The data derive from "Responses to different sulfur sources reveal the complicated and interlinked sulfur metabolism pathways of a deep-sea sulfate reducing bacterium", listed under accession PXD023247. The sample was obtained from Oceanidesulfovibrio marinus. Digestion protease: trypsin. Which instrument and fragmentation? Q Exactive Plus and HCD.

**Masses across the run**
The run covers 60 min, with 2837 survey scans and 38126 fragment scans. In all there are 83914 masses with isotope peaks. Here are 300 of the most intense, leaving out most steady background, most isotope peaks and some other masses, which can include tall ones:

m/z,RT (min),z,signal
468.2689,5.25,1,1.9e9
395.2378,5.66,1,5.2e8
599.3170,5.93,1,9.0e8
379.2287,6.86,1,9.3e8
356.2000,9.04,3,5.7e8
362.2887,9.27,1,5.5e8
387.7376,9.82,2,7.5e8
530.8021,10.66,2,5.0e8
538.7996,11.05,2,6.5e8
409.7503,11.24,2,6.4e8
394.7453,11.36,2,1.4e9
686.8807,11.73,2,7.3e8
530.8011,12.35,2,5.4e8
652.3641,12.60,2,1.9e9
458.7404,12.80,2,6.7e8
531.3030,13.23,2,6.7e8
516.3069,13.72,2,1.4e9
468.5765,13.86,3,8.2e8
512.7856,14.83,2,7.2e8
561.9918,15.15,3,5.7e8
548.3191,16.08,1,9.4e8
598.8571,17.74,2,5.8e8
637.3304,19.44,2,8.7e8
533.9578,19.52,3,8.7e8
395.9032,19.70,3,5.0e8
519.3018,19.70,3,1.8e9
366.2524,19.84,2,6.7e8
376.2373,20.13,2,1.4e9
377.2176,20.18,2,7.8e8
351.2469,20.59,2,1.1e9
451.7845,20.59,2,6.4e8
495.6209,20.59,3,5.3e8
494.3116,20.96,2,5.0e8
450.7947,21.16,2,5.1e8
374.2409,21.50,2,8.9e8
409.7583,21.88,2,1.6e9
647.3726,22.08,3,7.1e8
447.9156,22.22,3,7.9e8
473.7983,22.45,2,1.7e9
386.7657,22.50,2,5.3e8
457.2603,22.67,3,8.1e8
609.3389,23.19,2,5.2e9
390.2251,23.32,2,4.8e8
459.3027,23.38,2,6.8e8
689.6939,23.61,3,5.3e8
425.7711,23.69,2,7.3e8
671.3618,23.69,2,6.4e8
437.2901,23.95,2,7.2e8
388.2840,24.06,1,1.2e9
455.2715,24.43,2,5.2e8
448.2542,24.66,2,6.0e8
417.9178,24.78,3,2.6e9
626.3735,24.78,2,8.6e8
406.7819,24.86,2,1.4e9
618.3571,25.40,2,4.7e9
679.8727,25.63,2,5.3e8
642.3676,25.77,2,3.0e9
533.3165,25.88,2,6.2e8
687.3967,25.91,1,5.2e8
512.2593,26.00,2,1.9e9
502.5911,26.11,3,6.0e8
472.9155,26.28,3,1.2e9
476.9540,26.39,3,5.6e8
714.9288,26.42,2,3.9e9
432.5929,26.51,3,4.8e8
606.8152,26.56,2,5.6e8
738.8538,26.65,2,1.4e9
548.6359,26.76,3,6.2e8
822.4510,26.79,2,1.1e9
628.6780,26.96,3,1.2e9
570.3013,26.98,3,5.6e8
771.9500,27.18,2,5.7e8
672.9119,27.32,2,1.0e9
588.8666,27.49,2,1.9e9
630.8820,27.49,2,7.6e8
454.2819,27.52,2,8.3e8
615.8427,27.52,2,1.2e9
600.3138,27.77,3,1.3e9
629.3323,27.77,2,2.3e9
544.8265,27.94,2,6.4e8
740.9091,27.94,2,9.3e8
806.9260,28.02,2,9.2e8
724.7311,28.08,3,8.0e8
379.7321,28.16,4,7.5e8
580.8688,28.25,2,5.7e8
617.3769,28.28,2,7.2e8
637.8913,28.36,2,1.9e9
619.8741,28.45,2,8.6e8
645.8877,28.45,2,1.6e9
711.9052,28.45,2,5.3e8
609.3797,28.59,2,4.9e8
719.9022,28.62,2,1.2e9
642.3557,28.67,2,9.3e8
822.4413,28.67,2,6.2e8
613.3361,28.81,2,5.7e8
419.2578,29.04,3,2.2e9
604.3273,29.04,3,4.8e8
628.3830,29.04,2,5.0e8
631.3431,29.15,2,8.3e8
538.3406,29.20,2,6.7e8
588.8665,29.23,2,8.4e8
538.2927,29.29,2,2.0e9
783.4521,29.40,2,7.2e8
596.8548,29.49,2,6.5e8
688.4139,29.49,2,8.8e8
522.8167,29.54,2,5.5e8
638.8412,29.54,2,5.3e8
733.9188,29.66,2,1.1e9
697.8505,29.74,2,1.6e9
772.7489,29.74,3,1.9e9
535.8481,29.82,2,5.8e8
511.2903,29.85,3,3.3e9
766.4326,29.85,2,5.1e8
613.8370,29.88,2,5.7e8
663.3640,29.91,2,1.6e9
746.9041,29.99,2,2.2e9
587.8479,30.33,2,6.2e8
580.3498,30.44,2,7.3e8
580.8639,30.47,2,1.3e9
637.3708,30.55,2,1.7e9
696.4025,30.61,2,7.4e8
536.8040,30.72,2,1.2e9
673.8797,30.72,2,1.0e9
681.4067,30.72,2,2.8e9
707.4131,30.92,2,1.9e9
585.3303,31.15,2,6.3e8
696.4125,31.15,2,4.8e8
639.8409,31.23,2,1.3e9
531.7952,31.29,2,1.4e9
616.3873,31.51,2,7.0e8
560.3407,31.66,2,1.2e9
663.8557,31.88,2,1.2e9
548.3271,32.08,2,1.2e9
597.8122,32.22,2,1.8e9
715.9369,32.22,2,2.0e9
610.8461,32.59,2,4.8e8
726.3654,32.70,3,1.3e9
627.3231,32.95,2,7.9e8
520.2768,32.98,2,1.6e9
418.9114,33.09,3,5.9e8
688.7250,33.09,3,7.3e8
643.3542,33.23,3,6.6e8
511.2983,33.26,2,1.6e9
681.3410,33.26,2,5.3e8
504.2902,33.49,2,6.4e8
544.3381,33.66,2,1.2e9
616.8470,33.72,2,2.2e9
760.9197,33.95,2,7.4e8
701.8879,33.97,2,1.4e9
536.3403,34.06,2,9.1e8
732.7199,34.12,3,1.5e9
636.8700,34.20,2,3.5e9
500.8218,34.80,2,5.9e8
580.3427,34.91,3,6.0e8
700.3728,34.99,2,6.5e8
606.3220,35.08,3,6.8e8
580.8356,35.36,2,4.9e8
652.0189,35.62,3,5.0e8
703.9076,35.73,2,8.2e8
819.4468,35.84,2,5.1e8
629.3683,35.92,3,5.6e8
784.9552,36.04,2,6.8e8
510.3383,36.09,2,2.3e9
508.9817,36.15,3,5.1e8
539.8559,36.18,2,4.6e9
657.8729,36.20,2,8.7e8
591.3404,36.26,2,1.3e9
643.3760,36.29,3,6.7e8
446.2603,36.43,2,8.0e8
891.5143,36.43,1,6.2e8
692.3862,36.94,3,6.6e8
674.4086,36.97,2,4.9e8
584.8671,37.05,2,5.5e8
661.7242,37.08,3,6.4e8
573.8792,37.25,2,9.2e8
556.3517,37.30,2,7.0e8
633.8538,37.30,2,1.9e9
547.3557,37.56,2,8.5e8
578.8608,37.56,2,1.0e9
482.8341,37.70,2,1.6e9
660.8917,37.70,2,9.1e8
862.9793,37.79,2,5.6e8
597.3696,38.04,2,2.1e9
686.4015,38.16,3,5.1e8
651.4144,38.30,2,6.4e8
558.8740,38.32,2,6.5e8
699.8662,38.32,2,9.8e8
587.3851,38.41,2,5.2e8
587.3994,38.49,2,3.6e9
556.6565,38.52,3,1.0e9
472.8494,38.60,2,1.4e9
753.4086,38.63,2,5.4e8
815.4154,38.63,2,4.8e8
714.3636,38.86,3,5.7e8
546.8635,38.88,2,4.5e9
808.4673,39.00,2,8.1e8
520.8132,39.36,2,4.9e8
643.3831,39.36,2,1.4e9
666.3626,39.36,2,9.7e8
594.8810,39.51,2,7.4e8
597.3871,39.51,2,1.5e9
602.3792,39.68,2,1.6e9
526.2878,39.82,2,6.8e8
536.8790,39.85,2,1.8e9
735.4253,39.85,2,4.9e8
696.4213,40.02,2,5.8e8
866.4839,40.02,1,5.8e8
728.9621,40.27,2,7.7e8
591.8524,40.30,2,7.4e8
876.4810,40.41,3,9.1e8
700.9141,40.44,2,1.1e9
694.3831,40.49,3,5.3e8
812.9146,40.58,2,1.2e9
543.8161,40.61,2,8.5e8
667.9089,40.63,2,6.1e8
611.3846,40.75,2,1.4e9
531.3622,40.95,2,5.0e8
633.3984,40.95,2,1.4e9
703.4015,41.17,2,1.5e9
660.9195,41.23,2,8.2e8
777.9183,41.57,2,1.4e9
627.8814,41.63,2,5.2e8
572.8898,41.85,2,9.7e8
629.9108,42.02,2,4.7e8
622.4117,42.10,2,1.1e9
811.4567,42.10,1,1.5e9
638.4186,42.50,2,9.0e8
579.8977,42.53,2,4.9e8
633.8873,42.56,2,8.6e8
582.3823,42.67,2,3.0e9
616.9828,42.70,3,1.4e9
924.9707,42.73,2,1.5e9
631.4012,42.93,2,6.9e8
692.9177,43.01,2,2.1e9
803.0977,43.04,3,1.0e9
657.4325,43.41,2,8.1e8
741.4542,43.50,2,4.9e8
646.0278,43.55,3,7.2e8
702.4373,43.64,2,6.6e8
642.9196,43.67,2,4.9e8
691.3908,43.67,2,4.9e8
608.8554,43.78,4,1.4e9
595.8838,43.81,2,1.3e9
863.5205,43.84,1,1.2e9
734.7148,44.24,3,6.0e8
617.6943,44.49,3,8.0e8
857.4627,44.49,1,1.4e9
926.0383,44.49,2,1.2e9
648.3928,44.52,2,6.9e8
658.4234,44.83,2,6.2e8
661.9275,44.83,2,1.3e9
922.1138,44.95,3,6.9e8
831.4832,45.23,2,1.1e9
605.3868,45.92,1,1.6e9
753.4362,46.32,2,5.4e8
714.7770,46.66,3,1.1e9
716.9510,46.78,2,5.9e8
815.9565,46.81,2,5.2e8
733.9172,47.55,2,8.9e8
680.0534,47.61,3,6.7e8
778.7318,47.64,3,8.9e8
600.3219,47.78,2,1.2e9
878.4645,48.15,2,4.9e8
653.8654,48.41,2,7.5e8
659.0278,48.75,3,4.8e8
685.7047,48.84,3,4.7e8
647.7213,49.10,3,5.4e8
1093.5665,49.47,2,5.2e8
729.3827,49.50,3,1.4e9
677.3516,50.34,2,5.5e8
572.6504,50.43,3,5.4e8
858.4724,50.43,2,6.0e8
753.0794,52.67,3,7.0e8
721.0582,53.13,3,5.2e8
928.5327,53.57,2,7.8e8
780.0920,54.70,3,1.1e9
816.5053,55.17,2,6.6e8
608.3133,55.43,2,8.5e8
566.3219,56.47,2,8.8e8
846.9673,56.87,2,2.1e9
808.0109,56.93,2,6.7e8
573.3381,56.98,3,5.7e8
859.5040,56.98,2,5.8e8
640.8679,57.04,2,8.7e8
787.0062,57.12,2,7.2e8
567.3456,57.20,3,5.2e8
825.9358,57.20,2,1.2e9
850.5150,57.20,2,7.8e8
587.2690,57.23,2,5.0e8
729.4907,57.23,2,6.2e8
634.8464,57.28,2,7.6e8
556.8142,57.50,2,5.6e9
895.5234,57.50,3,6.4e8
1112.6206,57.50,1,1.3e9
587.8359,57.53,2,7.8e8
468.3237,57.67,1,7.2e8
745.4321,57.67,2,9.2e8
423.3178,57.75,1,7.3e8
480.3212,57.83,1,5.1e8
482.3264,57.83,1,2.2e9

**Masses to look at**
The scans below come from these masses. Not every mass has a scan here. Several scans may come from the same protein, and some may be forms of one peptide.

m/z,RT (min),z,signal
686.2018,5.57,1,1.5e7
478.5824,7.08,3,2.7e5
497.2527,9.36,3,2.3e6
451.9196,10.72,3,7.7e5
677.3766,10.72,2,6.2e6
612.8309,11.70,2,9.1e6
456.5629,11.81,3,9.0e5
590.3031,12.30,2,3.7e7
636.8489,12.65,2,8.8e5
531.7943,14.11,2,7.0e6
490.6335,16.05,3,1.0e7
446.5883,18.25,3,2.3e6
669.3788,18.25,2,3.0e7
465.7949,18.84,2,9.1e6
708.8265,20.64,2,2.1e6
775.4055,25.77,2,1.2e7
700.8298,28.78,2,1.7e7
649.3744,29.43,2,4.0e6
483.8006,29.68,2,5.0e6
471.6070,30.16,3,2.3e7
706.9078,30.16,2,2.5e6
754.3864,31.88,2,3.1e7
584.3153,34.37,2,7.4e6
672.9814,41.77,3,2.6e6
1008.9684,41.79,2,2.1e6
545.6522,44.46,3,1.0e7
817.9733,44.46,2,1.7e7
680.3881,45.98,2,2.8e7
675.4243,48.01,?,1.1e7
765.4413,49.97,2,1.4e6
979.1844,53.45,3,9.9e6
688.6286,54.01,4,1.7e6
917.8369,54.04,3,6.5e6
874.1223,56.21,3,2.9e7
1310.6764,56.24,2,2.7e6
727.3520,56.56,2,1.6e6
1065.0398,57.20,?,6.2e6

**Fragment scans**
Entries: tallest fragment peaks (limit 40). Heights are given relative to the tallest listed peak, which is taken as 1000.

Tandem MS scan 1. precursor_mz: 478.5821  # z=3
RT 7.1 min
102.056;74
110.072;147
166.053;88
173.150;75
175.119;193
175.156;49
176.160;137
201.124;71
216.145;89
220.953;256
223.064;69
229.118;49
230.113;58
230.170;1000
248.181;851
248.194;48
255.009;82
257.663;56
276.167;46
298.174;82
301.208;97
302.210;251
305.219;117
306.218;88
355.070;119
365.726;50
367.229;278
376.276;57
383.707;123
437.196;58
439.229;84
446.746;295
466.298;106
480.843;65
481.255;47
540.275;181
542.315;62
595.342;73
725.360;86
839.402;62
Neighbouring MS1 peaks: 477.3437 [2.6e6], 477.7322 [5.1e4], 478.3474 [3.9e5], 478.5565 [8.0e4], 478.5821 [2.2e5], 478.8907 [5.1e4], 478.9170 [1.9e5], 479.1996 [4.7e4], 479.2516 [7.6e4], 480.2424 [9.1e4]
ID: (tmt)-HVENGQTYTR [very strong]
Annotated peaks: [(102.056, "imm. E"), (110.072, "imm. H"), (175.119, "y1+"), (230.170, "cleaved tag"), (276.167, "y2+"), (298.174, "b3++"), (367.229, "b1+"), (383.707, "b5++"), (439.229, "y3+"), (466.298, "b2+"), (540.275, "y4+"), (595.342, "b3+"), (725.360, "y6+"), (839.402, "y7+")]

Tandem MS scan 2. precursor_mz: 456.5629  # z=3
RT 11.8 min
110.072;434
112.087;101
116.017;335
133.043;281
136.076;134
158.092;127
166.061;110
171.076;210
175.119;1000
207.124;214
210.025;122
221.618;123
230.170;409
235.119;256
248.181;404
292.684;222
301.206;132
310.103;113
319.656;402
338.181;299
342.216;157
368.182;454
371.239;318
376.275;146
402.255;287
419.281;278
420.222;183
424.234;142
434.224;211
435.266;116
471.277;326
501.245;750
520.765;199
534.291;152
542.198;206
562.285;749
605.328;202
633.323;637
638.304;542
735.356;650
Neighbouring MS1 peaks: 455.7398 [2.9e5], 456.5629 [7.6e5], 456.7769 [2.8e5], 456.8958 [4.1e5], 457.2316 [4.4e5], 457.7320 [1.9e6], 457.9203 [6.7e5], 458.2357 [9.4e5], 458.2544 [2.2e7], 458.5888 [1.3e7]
ID: (tmt)-ATC(cam)APHYYR [very strong]
Annotated peaks: [(110.072, "imm. H"), (112.087, "imm. R-NH3"), (133.043, "imm. C(cam)"), (136.076, "imm. Y"), (158.092, "y1-NH3+"), (175.119, "y1+"), (207.124, "internal-PH-CO"), (230.170, "cleaved tag"), (235.119, "internal-PH"), (301.206, "b1+"), (319.656, "y4++"), (338.181, "y2+"), (368.182, "y5++"), (402.255, "b2+"), (434.224, "b6++"), (501.245, "y3+"), (534.291, "a3+"), (562.285, "b3+"), (605.328, "a4+"), (633.323, "b4+"), (638.304, "y4+"), (735.356, "y5+")]

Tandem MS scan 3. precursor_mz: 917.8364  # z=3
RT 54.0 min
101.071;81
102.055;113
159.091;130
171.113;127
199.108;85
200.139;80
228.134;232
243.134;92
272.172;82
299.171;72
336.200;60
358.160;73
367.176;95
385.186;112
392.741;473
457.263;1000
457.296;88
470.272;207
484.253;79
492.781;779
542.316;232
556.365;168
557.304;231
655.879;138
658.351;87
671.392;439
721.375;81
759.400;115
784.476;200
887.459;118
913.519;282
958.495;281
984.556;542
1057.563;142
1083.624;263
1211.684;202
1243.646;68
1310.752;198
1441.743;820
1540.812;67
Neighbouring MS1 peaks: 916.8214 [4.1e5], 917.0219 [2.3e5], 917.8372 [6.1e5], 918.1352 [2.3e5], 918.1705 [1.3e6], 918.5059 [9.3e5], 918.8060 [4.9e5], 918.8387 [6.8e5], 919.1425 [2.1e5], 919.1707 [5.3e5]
ID: (tmt)-GAVVDLEAVQVPTWVAQTTSPTPR [very strong]
Annotated peaks: [(101.071, "imm. Q"), (102.055, "imm. E"), (159.091, "imm. W"), (171.113, "internal-AV"), (199.108, "internal-PT"), (200.139, "internal-VQ-CO"), (228.134, "internal-VQ"), (243.134, "internal-LE"), (272.172, "y2+"), (299.171, "internal-AVQ"), (358.160, "internal-DLE"), (367.176, "internal-PTW-H2O"), (385.186, "internal-PTW"), (457.296, "b3+"), (470.272, "y4+"), (484.253, "internal-VPTW"), (556.365, "b4+"), (557.304, "y5+"), (658.351, "y6+"), (671.392, "b5+"), (721.375, "y13++"), (759.400, "y7+"), (784.476, "b6+"), (887.459, "y8+"), (913.519, "b7+"), (958.495, "y9+"), (984.556, "b8+"), (1057.563, "y10+"), (1083.624, "b9+"), (1211.684, "b10+"), (1243.646, "y11+"), (1310.752, "b11+"), (1441.743, "y13+"), (1540.812, "y14+")]

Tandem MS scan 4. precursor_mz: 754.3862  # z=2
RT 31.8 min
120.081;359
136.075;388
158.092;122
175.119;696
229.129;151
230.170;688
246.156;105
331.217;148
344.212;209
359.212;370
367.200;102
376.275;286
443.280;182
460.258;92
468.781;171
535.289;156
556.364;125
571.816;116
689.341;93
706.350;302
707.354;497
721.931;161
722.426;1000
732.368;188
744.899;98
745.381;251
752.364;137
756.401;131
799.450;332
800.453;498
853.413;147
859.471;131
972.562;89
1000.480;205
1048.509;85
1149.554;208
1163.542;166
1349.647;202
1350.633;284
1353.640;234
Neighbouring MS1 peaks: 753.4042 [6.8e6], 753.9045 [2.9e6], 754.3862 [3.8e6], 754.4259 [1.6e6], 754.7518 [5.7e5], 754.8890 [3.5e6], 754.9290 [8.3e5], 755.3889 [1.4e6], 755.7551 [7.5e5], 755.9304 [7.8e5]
ID: (tmt)-ETYETFYVAR [very strong]
Annotated peaks: [(120.081, "imm. F"), (136.075, "imm. Y"), (158.092, "y1-NH3+"), (175.119, "y1+"), (229.129, "y2-NH3+"), (230.170, "cleaved tag"), (246.156, "y2+"), (331.217, "a1+"), (359.212, "b1+"), (460.258, "b2+"), (745.381, "precursor-H2O++"), (752.364, "b4+"), (756.401, "y6+"), (853.413, "b5+"), (1000.480, "b6+"), (1048.509, "y8+"), (1149.554, "y9+"), (1163.542, "b7+")]

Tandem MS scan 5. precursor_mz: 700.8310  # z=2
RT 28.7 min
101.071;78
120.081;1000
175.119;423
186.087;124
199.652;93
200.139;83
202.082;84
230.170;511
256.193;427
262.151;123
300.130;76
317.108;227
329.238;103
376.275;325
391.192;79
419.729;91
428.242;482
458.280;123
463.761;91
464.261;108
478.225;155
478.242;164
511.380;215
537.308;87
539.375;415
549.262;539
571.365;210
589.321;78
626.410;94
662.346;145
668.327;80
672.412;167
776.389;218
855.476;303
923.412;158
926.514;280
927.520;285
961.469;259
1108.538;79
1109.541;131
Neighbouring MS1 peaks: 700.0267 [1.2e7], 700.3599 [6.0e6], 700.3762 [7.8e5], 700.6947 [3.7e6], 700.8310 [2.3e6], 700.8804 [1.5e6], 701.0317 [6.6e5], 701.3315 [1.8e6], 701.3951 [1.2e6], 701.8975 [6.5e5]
ID: (tmt)-ENFGMDAMTR [weak]
Annotated peaks: [(120.081, "imm. F"), (175.119, "y1+"), (230.170, "cleaved tag"), (478.242, "y4+"), (923.412, "b6+")]

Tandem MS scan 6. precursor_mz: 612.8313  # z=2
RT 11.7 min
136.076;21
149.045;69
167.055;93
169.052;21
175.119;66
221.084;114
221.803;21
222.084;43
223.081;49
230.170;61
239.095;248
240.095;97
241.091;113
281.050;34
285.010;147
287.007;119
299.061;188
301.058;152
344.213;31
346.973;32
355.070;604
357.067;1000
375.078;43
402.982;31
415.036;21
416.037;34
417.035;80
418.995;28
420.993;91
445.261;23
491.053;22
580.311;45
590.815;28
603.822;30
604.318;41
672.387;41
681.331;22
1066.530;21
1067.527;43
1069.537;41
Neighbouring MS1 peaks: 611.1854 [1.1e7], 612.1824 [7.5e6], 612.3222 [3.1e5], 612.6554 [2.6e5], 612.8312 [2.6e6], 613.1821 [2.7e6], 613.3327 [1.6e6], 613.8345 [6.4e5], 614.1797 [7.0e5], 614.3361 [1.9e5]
ID: (tmt)-NTVGAYNTR [strong]
Annotated peaks: [(136.076, "imm. Y"), (175.119, "y1+"), (230.170, "cleaved tag"), (344.213, "b1+"), (445.261, "b2+"), (603.822, "precursor-H2O++"), (604.318, "precursor-NH3++"), (672.387, "b5+"), (681.331, "y6+")]

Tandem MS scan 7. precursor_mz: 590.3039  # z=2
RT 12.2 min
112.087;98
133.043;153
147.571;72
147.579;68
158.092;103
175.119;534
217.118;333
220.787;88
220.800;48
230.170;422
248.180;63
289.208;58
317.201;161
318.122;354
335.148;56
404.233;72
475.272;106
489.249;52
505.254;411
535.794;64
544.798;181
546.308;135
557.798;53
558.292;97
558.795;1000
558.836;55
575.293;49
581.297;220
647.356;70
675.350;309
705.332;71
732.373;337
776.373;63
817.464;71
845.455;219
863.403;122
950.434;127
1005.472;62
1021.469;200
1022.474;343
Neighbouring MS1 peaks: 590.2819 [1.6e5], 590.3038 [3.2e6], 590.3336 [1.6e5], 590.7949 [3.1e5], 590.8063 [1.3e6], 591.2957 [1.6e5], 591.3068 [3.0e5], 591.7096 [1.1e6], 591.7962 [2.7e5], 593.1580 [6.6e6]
ID: (tmt)-SSAAEGLC(cam)R [very strong]
Annotated peaks: [(112.087, "imm. R-NH3"), (133.043, "imm. C(cam)"), (158.092, "y1-NH3+"), (175.119, "y1+"), (230.170, "cleaved tag"), (289.208, "a1+"), (317.201, "b1+"), (318.122, "y2-NH3+"), (335.148, "y2+"), (404.233, "b2+"), (475.272, "b3+"), (505.254, "y4+"), (546.308, "b4+"), (581.297, "precursor-H2O++"), (647.356, "a5+"), (675.350, "b5+"), (705.332, "y6+"), (732.373, "b6+"), (776.373, "y7+"), (817.464, "a7+"), (845.455, "b7+"), (863.403, "y8+")]

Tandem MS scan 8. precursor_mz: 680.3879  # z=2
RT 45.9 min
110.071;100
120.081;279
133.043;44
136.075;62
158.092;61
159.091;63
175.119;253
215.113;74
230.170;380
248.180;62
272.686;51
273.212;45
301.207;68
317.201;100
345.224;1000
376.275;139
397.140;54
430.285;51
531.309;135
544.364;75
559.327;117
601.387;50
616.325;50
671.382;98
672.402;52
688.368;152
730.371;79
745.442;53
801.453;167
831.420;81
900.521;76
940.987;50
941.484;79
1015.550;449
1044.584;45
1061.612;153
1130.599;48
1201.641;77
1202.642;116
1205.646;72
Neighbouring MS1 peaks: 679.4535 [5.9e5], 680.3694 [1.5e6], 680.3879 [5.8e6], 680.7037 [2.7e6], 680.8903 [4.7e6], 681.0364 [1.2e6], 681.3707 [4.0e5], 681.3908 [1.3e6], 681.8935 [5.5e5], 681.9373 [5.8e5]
ID: (tmt)-SLEEIVDLGR [very strong]
Annotated peaks: [(158.092, "y1-NH3+"), (175.119, "y1+"), (215.113, "y2-NH3+"), (230.170, "cleaved tag"), (317.201, "b1+"), (345.224, "y3+"), (430.285, "b2+"), (559.327, "b3+"), (671.382, "precursor-H2O++"), (672.402, "y6+"), (688.368, "b4+"), (801.453, "b5+"), (900.521, "b6+"), (1015.550, "b7+")]
Further peaks fit a co-eluting peptide: (tmt)-AWENTFPGMFK(tmt)PR/3 at m/z 680.37, with b3+ 616.325, b4+ 730.371, b5+ 831.420, y7+ 1061.612

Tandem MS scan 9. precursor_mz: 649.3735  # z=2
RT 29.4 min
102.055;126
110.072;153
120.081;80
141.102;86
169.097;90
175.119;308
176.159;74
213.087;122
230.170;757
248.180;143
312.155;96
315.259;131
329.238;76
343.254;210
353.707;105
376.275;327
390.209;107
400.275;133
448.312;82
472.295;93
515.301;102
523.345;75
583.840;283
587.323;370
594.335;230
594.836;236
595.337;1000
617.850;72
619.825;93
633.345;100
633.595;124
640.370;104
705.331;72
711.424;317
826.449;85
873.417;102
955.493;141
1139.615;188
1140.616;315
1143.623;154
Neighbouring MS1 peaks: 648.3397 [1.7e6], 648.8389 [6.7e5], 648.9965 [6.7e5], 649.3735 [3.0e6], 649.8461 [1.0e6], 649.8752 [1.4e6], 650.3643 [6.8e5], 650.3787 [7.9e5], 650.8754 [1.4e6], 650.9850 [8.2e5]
ID: (tmt)-IEDSTFK(tmt) [very strong]
Annotated peaks: [(102.055, "imm. E"), (120.081, "imm. F"), (230.170, "cleaved tag"), (315.259, "a1+"), (343.254, "b1+"), (376.275, "y1+"), (472.295, "b2+"), (523.345, "y2+"), (587.323, "b3+"), (640.370, "precursor-H2O++"), (711.424, "y4+"), (826.449, "y5+"), (955.493, "y6+")]

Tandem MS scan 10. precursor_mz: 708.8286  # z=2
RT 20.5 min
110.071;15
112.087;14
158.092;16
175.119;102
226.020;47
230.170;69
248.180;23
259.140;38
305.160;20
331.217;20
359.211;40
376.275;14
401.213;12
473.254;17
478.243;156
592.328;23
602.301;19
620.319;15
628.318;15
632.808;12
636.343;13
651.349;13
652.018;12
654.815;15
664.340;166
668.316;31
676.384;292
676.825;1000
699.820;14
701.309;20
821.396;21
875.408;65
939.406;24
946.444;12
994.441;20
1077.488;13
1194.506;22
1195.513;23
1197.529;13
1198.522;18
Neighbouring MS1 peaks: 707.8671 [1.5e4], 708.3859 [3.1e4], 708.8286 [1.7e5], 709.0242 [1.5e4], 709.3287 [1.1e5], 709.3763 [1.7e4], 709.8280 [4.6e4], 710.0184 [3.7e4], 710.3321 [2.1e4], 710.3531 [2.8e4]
ID: (tmt)-ENFGM(ox)DAMTR [very strong]
Annotated peaks: [(112.087, "imm. R-NH3"), (158.092, "y1-NH3+"), (175.119, "y1+"), (230.170, "cleaved tag"), (259.140, "y2-NH3+"), (331.217, "a1+"), (359.211, "b1+"), (473.254, "b2+"), (478.243, "y4+"), (592.328, "a3+"), (620.319, "b3+"), (676.825, "precursor-CH4SO++"), (699.820, "precursor-H2O++"), (875.408, "b6-CH4SO+"), (939.406, "b6+"), (946.444, "b7-CH4SO+"), (994.441, "y9-CH4SO+"), (1077.488, "b8-CH4SO+")]

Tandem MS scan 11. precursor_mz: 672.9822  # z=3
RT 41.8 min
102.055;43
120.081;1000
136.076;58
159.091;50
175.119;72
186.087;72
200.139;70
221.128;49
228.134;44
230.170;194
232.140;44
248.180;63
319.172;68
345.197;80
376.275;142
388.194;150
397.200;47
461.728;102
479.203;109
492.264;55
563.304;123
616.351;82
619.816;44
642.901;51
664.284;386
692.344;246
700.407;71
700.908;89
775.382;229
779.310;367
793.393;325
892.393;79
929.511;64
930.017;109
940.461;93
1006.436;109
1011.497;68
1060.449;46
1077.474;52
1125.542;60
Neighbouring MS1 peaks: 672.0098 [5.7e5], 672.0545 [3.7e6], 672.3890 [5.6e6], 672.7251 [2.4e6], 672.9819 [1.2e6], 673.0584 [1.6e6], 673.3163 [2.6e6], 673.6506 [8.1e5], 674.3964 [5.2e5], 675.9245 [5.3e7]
ID: (tmt)-DFAETFANLDGQC(cam)SGR [very strong]
Annotated peaks: [(102.055, "imm. E"), (120.081, "imm. F"), (175.119, "y1+"), (186.087, "internal-AN"), (200.139, "internal-NL-CO"), (228.134, "internal-NL"), (230.170, "cleaved tag"), (232.140, "y2+"), (319.172, "y3+"), (345.197, "b1+"), (479.203, "y4+"), (492.264, "b2+"), (563.304, "b3+"), (664.284, "y6+"), (692.344, "b4+"), (775.382, "b5-H2O+"), (779.310, "y7+"), (793.393, "b5+"), (892.393, "y8+"), (940.461, "b6+"), (1006.436, "y9+"), (1011.497, "b7+"), (1060.449, "y10-NH3+"), (1077.474, "y10+"), (1125.542, "b8+")]

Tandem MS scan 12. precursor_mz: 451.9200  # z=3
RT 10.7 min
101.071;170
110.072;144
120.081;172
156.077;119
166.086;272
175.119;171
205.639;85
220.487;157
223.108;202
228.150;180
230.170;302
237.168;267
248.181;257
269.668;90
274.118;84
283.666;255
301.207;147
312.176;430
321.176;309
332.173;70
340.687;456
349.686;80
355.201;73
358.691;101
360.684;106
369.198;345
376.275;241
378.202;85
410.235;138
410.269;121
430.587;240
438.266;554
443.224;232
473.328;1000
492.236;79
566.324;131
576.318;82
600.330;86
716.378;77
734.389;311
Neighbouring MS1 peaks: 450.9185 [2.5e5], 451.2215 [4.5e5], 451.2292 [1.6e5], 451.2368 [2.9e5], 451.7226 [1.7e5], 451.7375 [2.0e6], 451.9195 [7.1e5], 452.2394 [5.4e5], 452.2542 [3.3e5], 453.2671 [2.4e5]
ID: (tmt)-TSGTTGM(ox)PK(tmt) [very strong]
Annotated peaks: [(230.170, "cleaved tag"), (237.168, "y2++"), (376.275, "y1+"), (430.587, "precursor-CH4SO+++"), (473.328, "y2+"), (576.318, "b4+"), (716.378, "b6-H2O+"), (734.389, "b6+")]

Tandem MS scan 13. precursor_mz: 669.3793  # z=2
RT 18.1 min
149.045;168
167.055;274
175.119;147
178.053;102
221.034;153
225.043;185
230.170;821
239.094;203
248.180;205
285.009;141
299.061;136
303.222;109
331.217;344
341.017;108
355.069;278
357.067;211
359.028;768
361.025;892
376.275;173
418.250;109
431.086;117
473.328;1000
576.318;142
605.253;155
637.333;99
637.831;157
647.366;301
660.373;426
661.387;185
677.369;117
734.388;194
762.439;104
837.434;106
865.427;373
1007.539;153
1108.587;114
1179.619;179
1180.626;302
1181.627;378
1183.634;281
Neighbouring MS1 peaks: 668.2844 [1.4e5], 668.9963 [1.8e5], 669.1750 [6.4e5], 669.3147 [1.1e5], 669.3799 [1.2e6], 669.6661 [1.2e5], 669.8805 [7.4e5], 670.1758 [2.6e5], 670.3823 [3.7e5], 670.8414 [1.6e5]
Relative to scan 12, this peptide measures about 15.99 Da lighter. Recurring here: scan 12's b4+, b6+, y1+ and y2+.
ID: (tmt)-TSGTTGMPK(tmt) [very strong]
Annotated peaks: [(230.170, "cleaved tag"), (303.222, "a1+"), (331.217, "b1+"), (376.275, "y1+"), (418.250, "b2+"), (473.328, "y2+"), (576.318, "b4+"), (660.373, "precursor-H2O++"), (661.387, "y4+"), (677.369, "b5+"), (734.388, "b6+"), (762.439, "y5+"), (837.434, "a7+"), (865.427, "b7+"), (1007.539, "y8+")]

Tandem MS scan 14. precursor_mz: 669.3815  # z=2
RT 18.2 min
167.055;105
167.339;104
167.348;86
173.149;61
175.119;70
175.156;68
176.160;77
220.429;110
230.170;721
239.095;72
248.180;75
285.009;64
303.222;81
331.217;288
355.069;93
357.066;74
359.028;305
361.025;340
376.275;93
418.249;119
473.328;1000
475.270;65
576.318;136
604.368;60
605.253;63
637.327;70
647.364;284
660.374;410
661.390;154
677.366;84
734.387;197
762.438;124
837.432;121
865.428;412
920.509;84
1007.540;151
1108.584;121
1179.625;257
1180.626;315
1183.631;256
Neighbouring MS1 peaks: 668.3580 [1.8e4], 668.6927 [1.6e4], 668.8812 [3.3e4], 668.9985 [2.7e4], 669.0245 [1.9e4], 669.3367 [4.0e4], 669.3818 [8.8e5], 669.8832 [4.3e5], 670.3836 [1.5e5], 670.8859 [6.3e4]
The same precursor as scan 13 and at about the same time. The peaks in common include that scan's b5+, b6+, b7+, y1+, y2+, y4+, y5+ and y8+.
ID: (tmt)-TSGTTGMPK(tmt) [very strong]
Annotated peaks: [(230.170, "cleaved tag"), (303.222, "a1+"), (331.217, "b1+"), (376.275, "y1+"), (418.249, "b2+"), (473.328, "y2+"), (475.270, "b3+"), (576.318, "b4+"), (604.368, "y3+"), (660.374, "precursor-H2O++"), (661.390, "y4+"), (677.366, "b5+"), (734.387, "b6+"), (762.438, "y5+"), (837.432, "a7+"), (865.428, "b7+"), (920.509, "y7+"), (1007.540, "y8+")]

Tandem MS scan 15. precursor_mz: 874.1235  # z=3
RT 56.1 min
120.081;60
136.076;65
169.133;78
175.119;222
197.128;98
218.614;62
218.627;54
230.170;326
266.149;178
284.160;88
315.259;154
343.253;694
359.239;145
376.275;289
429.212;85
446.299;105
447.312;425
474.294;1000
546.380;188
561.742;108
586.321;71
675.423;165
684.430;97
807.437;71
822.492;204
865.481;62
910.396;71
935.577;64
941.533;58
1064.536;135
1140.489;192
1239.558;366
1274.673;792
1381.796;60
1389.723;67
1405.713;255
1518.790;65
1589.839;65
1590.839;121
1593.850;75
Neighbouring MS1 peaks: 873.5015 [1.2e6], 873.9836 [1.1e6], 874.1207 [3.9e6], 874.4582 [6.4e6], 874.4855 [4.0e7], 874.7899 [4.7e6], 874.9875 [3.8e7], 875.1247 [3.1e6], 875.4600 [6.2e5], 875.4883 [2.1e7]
ID: (tmt)-SYEEGDTEVPVSYLFEVAK(tmt) [very strong]
Annotated peaks: [(120.081, "imm. F"), (136.076, "imm. Y"), (230.170, "cleaved tag"), (266.149, "internal-PVS-H2O"), (284.160, "internal-PVS"), (376.275, "y1+"), (447.312, "y2+"), (546.380, "y3+"), (675.423, "y4+"), (822.492, "y5+"), (910.396, "b6+"), (935.577, "y6+"), (1140.489, "b8+"), (1239.558, "b9+"), (1381.796, "y10+")]

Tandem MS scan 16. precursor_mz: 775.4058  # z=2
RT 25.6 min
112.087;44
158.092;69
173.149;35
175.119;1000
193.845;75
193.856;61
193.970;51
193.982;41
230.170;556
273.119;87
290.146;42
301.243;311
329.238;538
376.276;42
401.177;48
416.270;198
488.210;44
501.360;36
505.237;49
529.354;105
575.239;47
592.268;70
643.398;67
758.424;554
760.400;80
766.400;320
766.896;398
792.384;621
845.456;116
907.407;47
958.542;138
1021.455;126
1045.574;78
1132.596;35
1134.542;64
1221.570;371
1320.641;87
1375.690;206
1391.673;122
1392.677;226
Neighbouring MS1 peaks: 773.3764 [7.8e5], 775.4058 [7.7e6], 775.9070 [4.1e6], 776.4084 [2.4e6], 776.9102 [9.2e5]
ID: (tmt)-VSLNDSLSSQDR [very strong]
Annotated peaks: [(112.087, "imm. R-NH3"), (158.092, "y1-NH3+"), (175.119, "y1+"), (230.170, "cleaved tag"), (273.119, "y2-NH3+"), (290.146, "y2+"), (301.243, "a1+"), (329.238, "b1+"), (401.177, "y3-NH3+"), (416.270, "b2+"), (488.210, "y4-NH3+"), (501.360, "a3+"), (505.237, "y4+"), (529.354, "b3+"), (575.239, "y5-NH3+"), (592.268, "y5+"), (643.398, "b4+"), (758.424, "b5+"), (766.400, "precursor-H2O++"), (766.896, "precursor-NH3++"), (792.384, "y7+"), (845.456, "b6+"), (907.407, "y8+"), (958.542, "b7+"), (1021.455, "y9+"), (1045.574, "b8+"), (1132.596, "b9+"), (1134.542, "y10+"), (1221.570, "y11+"), (1375.690, "b11+")]

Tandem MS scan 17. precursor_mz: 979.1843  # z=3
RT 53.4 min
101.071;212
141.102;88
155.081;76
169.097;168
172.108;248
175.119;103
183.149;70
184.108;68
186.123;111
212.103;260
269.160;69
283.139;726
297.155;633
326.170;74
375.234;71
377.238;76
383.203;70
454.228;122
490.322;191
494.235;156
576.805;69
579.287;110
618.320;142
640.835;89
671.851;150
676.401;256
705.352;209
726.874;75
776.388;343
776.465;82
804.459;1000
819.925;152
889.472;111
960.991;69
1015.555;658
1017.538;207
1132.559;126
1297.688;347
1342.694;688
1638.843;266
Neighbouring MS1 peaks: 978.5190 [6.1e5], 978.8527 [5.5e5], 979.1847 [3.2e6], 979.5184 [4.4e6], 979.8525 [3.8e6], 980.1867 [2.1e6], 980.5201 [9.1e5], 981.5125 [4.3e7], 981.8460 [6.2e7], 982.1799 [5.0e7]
ID: (tmt)-FLWQPNPGQPAQPLDQIASGGELSR [very strong]
Annotated peaks: [(101.071, "imm. Q"), (141.102, "internal-PA-CO"), (155.081, "internal-PG"), (169.097, "internal-PA"), (175.119, "y1+"), (184.108, "internal-PN-CO"), (212.103, "internal-PN"), (283.139, "internal-PGQ"), (297.155, "internal-QPA"), (326.170, "internal-PLD"), (375.234, "y3+"), (377.238, "b1+"), (454.228, "internal-QPLD"), (490.322, "b2+"), (494.235, "internal-PNPGQ"), (579.287, "internal-PGQPAQ"), (618.320, "y6+"), (671.851, "y13++"), (676.401, "b3+"), (705.352, "y7+"), (726.874, "y14-H2O++"), (776.388, "y8+"), (776.465, "a4+"), (804.459, "b4+"), (819.925, "y16++"), (889.472, "y9+"), (960.991, "y19++"), (1015.555, "b6+"), (1017.538, "y10+"), (1132.559, "y11+"), (1297.688, "b9+"), (1342.694, "y13+"), (1638.843, "y16+")]

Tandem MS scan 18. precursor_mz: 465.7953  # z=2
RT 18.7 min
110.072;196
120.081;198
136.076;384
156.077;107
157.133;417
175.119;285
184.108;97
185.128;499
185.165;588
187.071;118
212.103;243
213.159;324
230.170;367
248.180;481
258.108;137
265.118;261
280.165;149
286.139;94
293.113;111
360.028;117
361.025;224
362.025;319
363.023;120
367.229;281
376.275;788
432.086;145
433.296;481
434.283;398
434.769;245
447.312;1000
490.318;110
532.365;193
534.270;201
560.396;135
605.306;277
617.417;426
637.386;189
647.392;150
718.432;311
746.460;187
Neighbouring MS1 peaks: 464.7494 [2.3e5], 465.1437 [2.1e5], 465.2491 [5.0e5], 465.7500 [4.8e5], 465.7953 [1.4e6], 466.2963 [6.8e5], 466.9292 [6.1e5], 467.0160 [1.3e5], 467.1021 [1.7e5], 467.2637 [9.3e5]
ID: LAEGLAK(tmt) [very strong]
Annotated peaks: [(157.133, "a2+"), (185.128, "b2+"), (230.170, "cleaved tag"), (258.108, "internal-AEG"), (376.275, "y1+"), (447.312, "y2+"), (560.396, "y3+"), (617.417, "y4+"), (746.460, "y5+")]

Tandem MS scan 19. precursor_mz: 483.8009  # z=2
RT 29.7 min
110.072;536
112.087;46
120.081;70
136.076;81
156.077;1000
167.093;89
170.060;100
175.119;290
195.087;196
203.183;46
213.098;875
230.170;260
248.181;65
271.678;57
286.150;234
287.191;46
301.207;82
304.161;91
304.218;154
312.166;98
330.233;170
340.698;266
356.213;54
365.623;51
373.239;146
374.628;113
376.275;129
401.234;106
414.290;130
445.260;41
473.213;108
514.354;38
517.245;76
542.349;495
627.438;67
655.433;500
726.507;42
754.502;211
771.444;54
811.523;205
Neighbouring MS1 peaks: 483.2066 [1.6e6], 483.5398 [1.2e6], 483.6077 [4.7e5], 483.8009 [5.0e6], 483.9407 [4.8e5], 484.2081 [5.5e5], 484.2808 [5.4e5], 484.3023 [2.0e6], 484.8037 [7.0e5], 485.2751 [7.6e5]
ID: (tmt)-ALQLVGH [very strong]
Annotated peaks: [(110.072, "imm. H"), (156.077, "y1+"), (195.087, "y2-H2O+"), (213.098, "y2+"), (230.170, "cleaved tag"), (301.207, "b1+"), (312.166, "y3+"), (414.290, "b2+"), (514.354, "a3+"), (542.349, "b3+"), (627.438, "a4+"), (655.433, "b4+"), (726.507, "a5+"), (754.502, "b5+"), (811.523, "b6+")]

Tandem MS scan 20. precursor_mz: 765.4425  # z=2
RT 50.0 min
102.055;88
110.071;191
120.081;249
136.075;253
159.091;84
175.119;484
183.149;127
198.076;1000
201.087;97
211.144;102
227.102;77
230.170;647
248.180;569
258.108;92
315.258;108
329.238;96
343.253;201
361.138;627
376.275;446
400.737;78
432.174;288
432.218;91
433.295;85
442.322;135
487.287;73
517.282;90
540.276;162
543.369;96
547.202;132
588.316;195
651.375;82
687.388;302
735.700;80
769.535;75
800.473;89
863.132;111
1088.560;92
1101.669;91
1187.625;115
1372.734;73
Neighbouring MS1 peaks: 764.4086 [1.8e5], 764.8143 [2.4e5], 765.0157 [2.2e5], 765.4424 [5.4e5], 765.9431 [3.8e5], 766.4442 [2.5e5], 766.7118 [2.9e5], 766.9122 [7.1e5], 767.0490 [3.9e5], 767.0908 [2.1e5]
ID: (tmt)-LVTILAEEAADR [very strong]
Annotated peaks: [(102.055, "imm. E"), (175.119, "y1+"), (230.170, "cleaved tag"), (315.258, "a1+"), (343.253, "b1+"), (432.218, "y4+"), (442.322, "b2+"), (543.369, "b3+"), (769.535, "b5+"), (1088.560, "y10+"), (1187.625, "y11+")]

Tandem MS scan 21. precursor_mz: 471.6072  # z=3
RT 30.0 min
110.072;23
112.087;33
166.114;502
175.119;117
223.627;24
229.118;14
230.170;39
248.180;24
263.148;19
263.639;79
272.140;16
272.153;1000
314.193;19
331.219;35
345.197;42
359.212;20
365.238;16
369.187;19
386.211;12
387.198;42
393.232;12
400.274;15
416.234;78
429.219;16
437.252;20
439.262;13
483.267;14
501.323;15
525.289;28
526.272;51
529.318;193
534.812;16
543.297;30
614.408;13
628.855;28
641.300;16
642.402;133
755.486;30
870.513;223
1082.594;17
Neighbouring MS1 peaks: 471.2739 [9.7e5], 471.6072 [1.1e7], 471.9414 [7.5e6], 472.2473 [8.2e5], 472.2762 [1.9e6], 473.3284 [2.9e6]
ID: (tmt)-DALLLDPDRR [very strong]
Annotated peaks: [(112.087, "imm. R-NH3"), (166.114, "y2++"), (175.119, "y1+"), (223.627, "y3++"), (229.118, "internal-LD"), (230.170, "cleaved tag"), (263.148, "y4-H2O++"), (263.639, "y4-NH3++"), (272.153, "y4++"), (314.193, "y2-NH3+"), (331.219, "y2+"), (345.197, "b1+"), (369.187, "internal-PDR"), (386.211, "y6++"), (416.234, "b2+"), (429.219, "y3-NH3+"), (501.323, "a3+"), (525.289, "y4-H2O+"), (526.272, "y4-NH3+"), (529.318, "b3+"), (534.812, "y9++"), (543.297, "y4+"), (614.408, "a4+"), (641.300, "y5-NH3+"), (642.402, "b4+"), (755.486, "b5+"), (870.513, "b6+"), (1082.594, "b8+")]

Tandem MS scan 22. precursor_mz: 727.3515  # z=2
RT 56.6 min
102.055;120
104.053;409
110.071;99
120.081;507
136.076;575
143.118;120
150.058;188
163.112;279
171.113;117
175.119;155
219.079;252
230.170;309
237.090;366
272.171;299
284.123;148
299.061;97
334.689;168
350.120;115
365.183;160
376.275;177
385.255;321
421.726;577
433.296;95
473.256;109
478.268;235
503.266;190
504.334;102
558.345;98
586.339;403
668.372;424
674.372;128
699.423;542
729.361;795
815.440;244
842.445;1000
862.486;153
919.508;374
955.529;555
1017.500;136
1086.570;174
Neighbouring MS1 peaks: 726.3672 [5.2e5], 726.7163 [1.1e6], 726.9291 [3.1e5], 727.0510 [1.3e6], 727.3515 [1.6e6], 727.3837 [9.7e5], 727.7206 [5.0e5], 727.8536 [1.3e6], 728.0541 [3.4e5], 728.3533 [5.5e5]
ID: (tmt)-DASPELLMMSM [very strong]
Annotated peaks: [(102.055, "imm. E"), (104.053, "imm. M"), (150.058, "y1+"), (219.079, "y2-H2O+"), (230.170, "cleaved tag"), (237.090, "y2+"), (350.120, "y3-H2O+"), (503.266, "b3+"), (729.361, "b5+"), (842.445, "b6+"), (955.529, "b7+"), (1086.570, "b8+")]

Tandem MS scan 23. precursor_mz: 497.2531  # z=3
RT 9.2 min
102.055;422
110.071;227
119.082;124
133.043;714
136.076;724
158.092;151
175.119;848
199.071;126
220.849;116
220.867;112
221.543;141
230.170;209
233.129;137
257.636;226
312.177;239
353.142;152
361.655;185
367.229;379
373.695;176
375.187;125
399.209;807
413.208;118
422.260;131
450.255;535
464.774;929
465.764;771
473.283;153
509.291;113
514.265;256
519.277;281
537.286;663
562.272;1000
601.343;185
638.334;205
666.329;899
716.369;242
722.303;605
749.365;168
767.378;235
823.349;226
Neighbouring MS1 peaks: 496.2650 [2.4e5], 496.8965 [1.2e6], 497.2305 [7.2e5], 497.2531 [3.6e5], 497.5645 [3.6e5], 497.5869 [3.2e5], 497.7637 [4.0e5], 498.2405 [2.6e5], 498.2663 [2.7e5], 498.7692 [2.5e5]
ID: (tmt)-HM(ox)PYDQAVQR [very strong]
Annotated peaks: [(110.071, "imm. H"), (136.076, "imm. Y"), (158.092, "y1-NH3+"), (175.119, "y1+"), (230.170, "cleaved tag"), (257.636, "b2++"), (367.229, "b1+"), (473.283, "y4+"), (514.265, "b2+"), (601.343, "y5+"), (716.369, "y6+")]
Further peaks fit a co-eluting peptide: (tmt)-GYSETC(cam)YSHR/3 at m/z 496.90, with y2+ 312.177, y3+ 399.209, b2+ 450.255, b3+ 537.286, y4+ 562.272, b4+ 666.329, y5+ 722.303, b5+ 767.378, y6+ 823.349

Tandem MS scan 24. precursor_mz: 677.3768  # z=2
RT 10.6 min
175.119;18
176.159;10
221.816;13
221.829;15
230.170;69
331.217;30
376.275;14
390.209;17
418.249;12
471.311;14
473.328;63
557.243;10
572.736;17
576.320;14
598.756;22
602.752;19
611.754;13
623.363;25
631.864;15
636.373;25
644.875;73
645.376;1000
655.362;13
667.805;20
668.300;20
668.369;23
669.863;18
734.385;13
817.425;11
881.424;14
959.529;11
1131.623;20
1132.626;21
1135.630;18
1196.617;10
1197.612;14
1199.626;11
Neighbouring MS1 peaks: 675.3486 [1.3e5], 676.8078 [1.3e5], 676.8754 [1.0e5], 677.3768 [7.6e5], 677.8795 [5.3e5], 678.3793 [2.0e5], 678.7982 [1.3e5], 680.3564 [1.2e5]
Same neutral mass as scan 12, in a different charge state and at about the same time. Recurring here: that scan's b4+, b6+, y1+ and y2+.
ID: (tmt)-TSGTTGM(ox)PK(tmt) [strong]
Annotated peaks: [(230.170, "cleaved tag"), (331.217, "b1+"), (376.275, "y1+"), (418.249, "b2+"), (473.328, "y2+"), (576.320, "b4+"), (645.376, "precursor-CH4SO++"), (668.369, "precursor-H2O++"), (734.385, "b6+"), (817.425, "b7-CH4SO+"), (881.424, "b7+"), (959.529, "y8-CH4SO+")]

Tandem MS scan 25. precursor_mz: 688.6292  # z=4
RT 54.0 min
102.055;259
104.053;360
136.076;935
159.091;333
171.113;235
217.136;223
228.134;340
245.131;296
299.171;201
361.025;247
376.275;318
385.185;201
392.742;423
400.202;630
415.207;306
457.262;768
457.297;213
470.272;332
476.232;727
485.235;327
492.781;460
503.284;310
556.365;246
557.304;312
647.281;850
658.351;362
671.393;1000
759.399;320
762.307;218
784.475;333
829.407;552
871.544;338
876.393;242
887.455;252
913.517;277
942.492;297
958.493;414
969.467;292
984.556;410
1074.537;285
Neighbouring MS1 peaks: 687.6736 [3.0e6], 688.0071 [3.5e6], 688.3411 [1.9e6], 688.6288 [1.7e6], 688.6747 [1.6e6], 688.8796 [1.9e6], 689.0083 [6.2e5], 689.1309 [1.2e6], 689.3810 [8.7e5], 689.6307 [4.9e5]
The same neutral mass as scan 3, in a different charge state and at about the same time. Shared peaks include that scan's b7+, b8+, y4+, y5+, y6+, y7+, y8+ and y9+.
ID: (tmt)-GAVVDLEAVQVPTWVAQTTSPTPR [very strong]
Annotated peaks: [(102.055, "imm. E"), (159.091, "imm. W"), (299.171, "internal-AVQ"), (385.185, "internal-PTW"), (457.297, "b3+"), (470.272, "y4+"), (556.365, "b4+"), (557.304, "y5+"), (658.351, "y6+"), (671.393, "b5+"), (759.399, "y7+"), (784.475, "b6+"), (887.455, "y8+"), (913.517, "b7+"), (958.493, "y9+"), (984.556, "b8+")]

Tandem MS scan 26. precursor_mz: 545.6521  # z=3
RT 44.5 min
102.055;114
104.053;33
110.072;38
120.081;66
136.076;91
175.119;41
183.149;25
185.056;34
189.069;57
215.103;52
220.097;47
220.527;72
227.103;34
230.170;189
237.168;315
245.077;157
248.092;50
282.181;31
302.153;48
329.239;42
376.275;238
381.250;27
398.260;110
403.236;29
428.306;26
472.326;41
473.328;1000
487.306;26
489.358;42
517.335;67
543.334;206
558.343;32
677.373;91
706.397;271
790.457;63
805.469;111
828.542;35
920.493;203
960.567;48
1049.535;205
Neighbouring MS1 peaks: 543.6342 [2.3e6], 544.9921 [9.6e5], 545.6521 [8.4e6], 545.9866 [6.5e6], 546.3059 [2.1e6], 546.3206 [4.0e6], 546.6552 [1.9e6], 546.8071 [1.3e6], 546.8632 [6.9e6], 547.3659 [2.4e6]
ID: (tmt)-VVDYVDELPK(tmt) [very strong]
Annotated peaks: [(102.055, "imm. E"), (136.076, "imm. Y"), (215.103, "internal-VD"), (230.170, "cleaved tag"), (237.168, "y2++"), (245.077, "internal-DE"), (329.239, "b1+"), (376.275, "y1+"), (428.306, "b2+"), (473.328, "y2+"), (543.334, "b3+"), (706.397, "b4+"), (805.469, "b5+"), (920.493, "b6+"), (1049.535, "b7+")]

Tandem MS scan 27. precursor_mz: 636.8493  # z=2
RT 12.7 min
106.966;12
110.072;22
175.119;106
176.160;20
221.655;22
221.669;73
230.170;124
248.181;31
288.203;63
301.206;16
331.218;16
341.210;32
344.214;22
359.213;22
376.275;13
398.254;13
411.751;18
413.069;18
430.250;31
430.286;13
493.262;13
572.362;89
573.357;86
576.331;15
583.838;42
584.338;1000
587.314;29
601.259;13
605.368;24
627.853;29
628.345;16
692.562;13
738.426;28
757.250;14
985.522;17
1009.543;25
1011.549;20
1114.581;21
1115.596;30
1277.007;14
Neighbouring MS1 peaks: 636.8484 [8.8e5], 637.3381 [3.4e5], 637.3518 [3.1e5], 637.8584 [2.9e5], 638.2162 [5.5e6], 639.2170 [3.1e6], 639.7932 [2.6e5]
ID: no reliable match

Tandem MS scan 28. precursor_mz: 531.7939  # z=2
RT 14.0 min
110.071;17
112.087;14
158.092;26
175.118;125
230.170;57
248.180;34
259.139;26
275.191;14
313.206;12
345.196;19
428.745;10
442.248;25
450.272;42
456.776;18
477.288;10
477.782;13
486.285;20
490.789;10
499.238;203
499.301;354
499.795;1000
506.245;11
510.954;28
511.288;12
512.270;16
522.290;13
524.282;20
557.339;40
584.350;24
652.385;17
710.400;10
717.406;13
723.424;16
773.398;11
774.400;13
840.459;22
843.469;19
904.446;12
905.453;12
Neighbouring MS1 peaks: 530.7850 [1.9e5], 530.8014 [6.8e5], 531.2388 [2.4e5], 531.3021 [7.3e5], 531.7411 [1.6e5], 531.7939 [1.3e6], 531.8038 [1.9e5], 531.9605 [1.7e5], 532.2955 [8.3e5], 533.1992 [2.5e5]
ID: (tmt)-M(ox)EPLATR [strong]
Annotated peaks: [(112.087, "imm. R-NH3"), (158.092, "y1-NH3+"), (175.118, "y1+"), (230.170, "cleaved tag"), (259.139, "y2-NH3+"), (442.248, "b2-CH4SO+"), (499.795, "precursor-CH4SO++"), (506.245, "b2+"), (557.339, "y5+"), (652.385, "b4-CH4SO+"), (723.424, "b5-CH4SO+")]

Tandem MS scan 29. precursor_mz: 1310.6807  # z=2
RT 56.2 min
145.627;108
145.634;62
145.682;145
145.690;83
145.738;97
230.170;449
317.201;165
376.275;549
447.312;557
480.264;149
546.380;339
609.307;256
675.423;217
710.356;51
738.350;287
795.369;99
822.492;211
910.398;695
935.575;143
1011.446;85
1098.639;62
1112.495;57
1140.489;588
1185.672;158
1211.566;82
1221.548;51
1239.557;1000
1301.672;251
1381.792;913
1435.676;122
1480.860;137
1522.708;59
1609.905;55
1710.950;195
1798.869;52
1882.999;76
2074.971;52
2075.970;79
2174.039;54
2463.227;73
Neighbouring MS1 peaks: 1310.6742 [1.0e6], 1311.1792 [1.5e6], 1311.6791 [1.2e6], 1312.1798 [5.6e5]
Same neutral mass as scan 15, in a different charge state and at about the same time. Recurring here: scan 15's b9+, y1+, y2+, y3+, y4+, y5+, y6+ and y10+.
ID: (tmt)-SYEEGDTEVPVSYLFEVAK(tmt) [very strong]
Annotated peaks: [(230.170, "cleaved tag"), (317.201, "b1+"), (376.275, "y1+"), (447.312, "y2+"), (480.264, "b2+"), (546.380, "y3+"), (609.307, "b3+"), (675.423, "y4+"), (710.356, "a4+"), (738.350, "b4+"), (795.369, "b5+"), (822.492, "y5+"), (910.398, "b6+"), (935.575, "y6+"), (1011.446, "b7+"), (1098.639, "y7+"), (1112.495, "a8+"), (1140.489, "b8+"), (1185.672, "y8+"), (1211.566, "a9+"), (1221.548, "b9-H2O+"), (1239.557, "b9+"), (1301.672, "precursor-H2O++"), (1381.792, "y10+"), (1435.676, "b11+"), (1480.860, "y11+"), (1522.708, "b12+"), (1609.905, "y12+"), (1710.950, "y13+"), (1798.869, "b14+"), (1882.999, "y15+"), (2074.971, "b16+"), (2075.970, "b16+ isotope"), (2174.039, "b17+")]

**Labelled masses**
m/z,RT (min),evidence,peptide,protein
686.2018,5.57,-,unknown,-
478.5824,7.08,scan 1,(tmt)-HVENGQTYTR,DNA repair protein RecN (A0ABX6NF48)
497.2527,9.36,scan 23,(tmt)-HM(ox)PYDQAVQR,Tetratricopeptide repeat-containing protein (A0ABX6NLT9)
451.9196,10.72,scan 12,(tmt)-TSGTTGM(ox)PK(tmt),Acyl-CoA synthetase (A0ABX6NL35)
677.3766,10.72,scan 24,(tmt)-TSGTTGM(ox)PK(tmt),Acyl-CoA synthetase (A0ABX6NL35)
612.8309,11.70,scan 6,(tmt)-NTVGAYNTR,Tetratricopeptide repeat-containing protein (A0ABX6NLT9)
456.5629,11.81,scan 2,(tmt)-ATC(cam)APHYYR,ahbD
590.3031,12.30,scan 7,(tmt)-SSAAEGLC(cam)R,DNA repair protein RecN (A0ABX6NF48)
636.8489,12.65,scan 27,unknown,-
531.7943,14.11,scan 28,(tmt)-M(ox)EPLATR,Tetratricopeptide repeat-containing protein (A0ABX6NLT9)
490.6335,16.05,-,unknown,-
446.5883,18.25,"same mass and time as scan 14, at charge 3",(tmt)-TSGTTGMPK(tmt),Acyl-CoA synthetase (A0ABX6NL35)
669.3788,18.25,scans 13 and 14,(tmt)-TSGTTGMPK(tmt),Acyl-CoA synthetase (A0ABX6NL35)
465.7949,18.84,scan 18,LAEGLAK(tmt),Acyl-CoA synthetase (A0ABX6NL35)
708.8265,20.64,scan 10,(tmt)-ENFGM(ox)DAMTR,ahbD
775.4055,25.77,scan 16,(tmt)-VSLNDSLSSQDR,DNA repair protein RecN (A0ABX6NF48)
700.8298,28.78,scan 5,(tmt)-ENFGMDAMTR (uncertain),"ahbD, if the peptide is right"
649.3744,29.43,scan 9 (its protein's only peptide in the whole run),(tmt)-IEDSTFK(tmt),C-type lysozyme inhibitor domain-containing protein (A0ABX6NEA1) (rests on one peptide)
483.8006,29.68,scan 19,(tmt)-ALQLVGH,Tetratricopeptide repeat-containing protein (A0ABX6NLT9)
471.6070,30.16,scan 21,(tmt)-DALLLDPDRR,Tetratricopeptide repeat-containing protein (A0ABX6NLT9)
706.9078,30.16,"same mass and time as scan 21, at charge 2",(tmt)-DALLLDPDRR,Tetratricopeptide repeat-containing protein (A0ABX6NLT9)
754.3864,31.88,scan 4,(tmt)-ETYETFYVAR,EAL domain-containing protein (A0ABX6NI41)
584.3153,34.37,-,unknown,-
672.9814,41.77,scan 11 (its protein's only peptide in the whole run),(tmt)-DFAETFANLDGQC(cam)SGR,N-acetyltransferase domain-containing protein (A0A6P1ZAD9) (rests on one peptide)
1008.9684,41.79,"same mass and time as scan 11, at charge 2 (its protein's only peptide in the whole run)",(tmt)-DFAETFANLDGQC(cam)SGR,N-acetyltransferase domain-containing protein (A0A6P1ZAD9) (rests on one peptide)
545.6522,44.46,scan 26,(tmt)-VVDYVDELPK(tmt),Acyl-CoA synthetase (A0ABX6NL35)
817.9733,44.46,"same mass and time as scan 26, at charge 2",(tmt)-VVDYVDELPK(tmt),Acyl-CoA synthetase (A0ABX6NL35)
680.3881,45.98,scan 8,(tmt)-SLEEIVDLGR,DNA repair protein RecN (A0ABX6NF48)
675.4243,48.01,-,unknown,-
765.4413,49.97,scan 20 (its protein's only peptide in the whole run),(tmt)-LVTILAEEAADR,L-aspartate oxidase (A0A6P1ZEI0) (rests on one peptide)
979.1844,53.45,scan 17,(tmt)-FLWQPNPGQPAQPLDQIASGGELSR,DNA repair protein RecN (A0ABX6NF48)
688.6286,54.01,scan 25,(tmt)-GAVVDLEAVQVPTWVAQTTSPTPR,Tetratricopeptide repeat-containing protein (A0ABX6NLT9)
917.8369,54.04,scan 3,(tmt)-GAVVDLEAVQVPTWVAQTTSPTPR,Tetratricopeptide repeat-containing protein (A0ABX6NLT9)
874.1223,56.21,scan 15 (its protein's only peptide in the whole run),(tmt)-SYEEGDTEVPVSYLFEVAK(tmt),DNA-binding protein (A0A6P1Z9X6) (rests on one peptide)
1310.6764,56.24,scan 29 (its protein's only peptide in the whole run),(tmt)-SYEEGDTEVPVSYLFEVAK(tmt),DNA-binding protein (A0A6P1Z9X6) (rests on one peptide)
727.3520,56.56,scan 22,(tmt)-DASPELLMMSM,EAL domain-containing protein (A0ABX6NI41)
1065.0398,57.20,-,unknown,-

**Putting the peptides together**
- Scans 1, 7, 8, 16 and 17: 5 peptides of DNA repair protein RecN (E8L03_05300, A0ABX6NF48). These scans cover residues 90-101, 302-311, 353-361, 410-434 and 503-512 of its 544 residues.
- Scans 2 and 10: 2 peptides of Heme b synthase (ahbD, A0A6P1ZKC5). These scans cover residues 269-277 and 293-302 of its 402 residues. Scan 5 may belong here too.
- Scans 3, 6, 19, 21, 23, 25 and 28: 6 peptides of Tetratricopeptide repeat-containing protein (E8L03_17825, A0ABX6NLT9). These scans cover residues 70-93, 224-233, 384-390, 831-839, 855-861 and 950-959 of its 1228 residues.
- Scans 4 and 22: 2 peptides of EAL domain-containing protein (E8L03_15820, A0ABX6NI41). These scans cover residues 4-13 and 287-297 of its 407 residues.
- Scans 12, 13, 14, 18, 24 and 26: 3 peptides of Acyl-CoA synthetase (E8L03_16655, A0ABX6NL35). These scans cover residues 71-77, 204-212 and 525-534 of its 553 residues.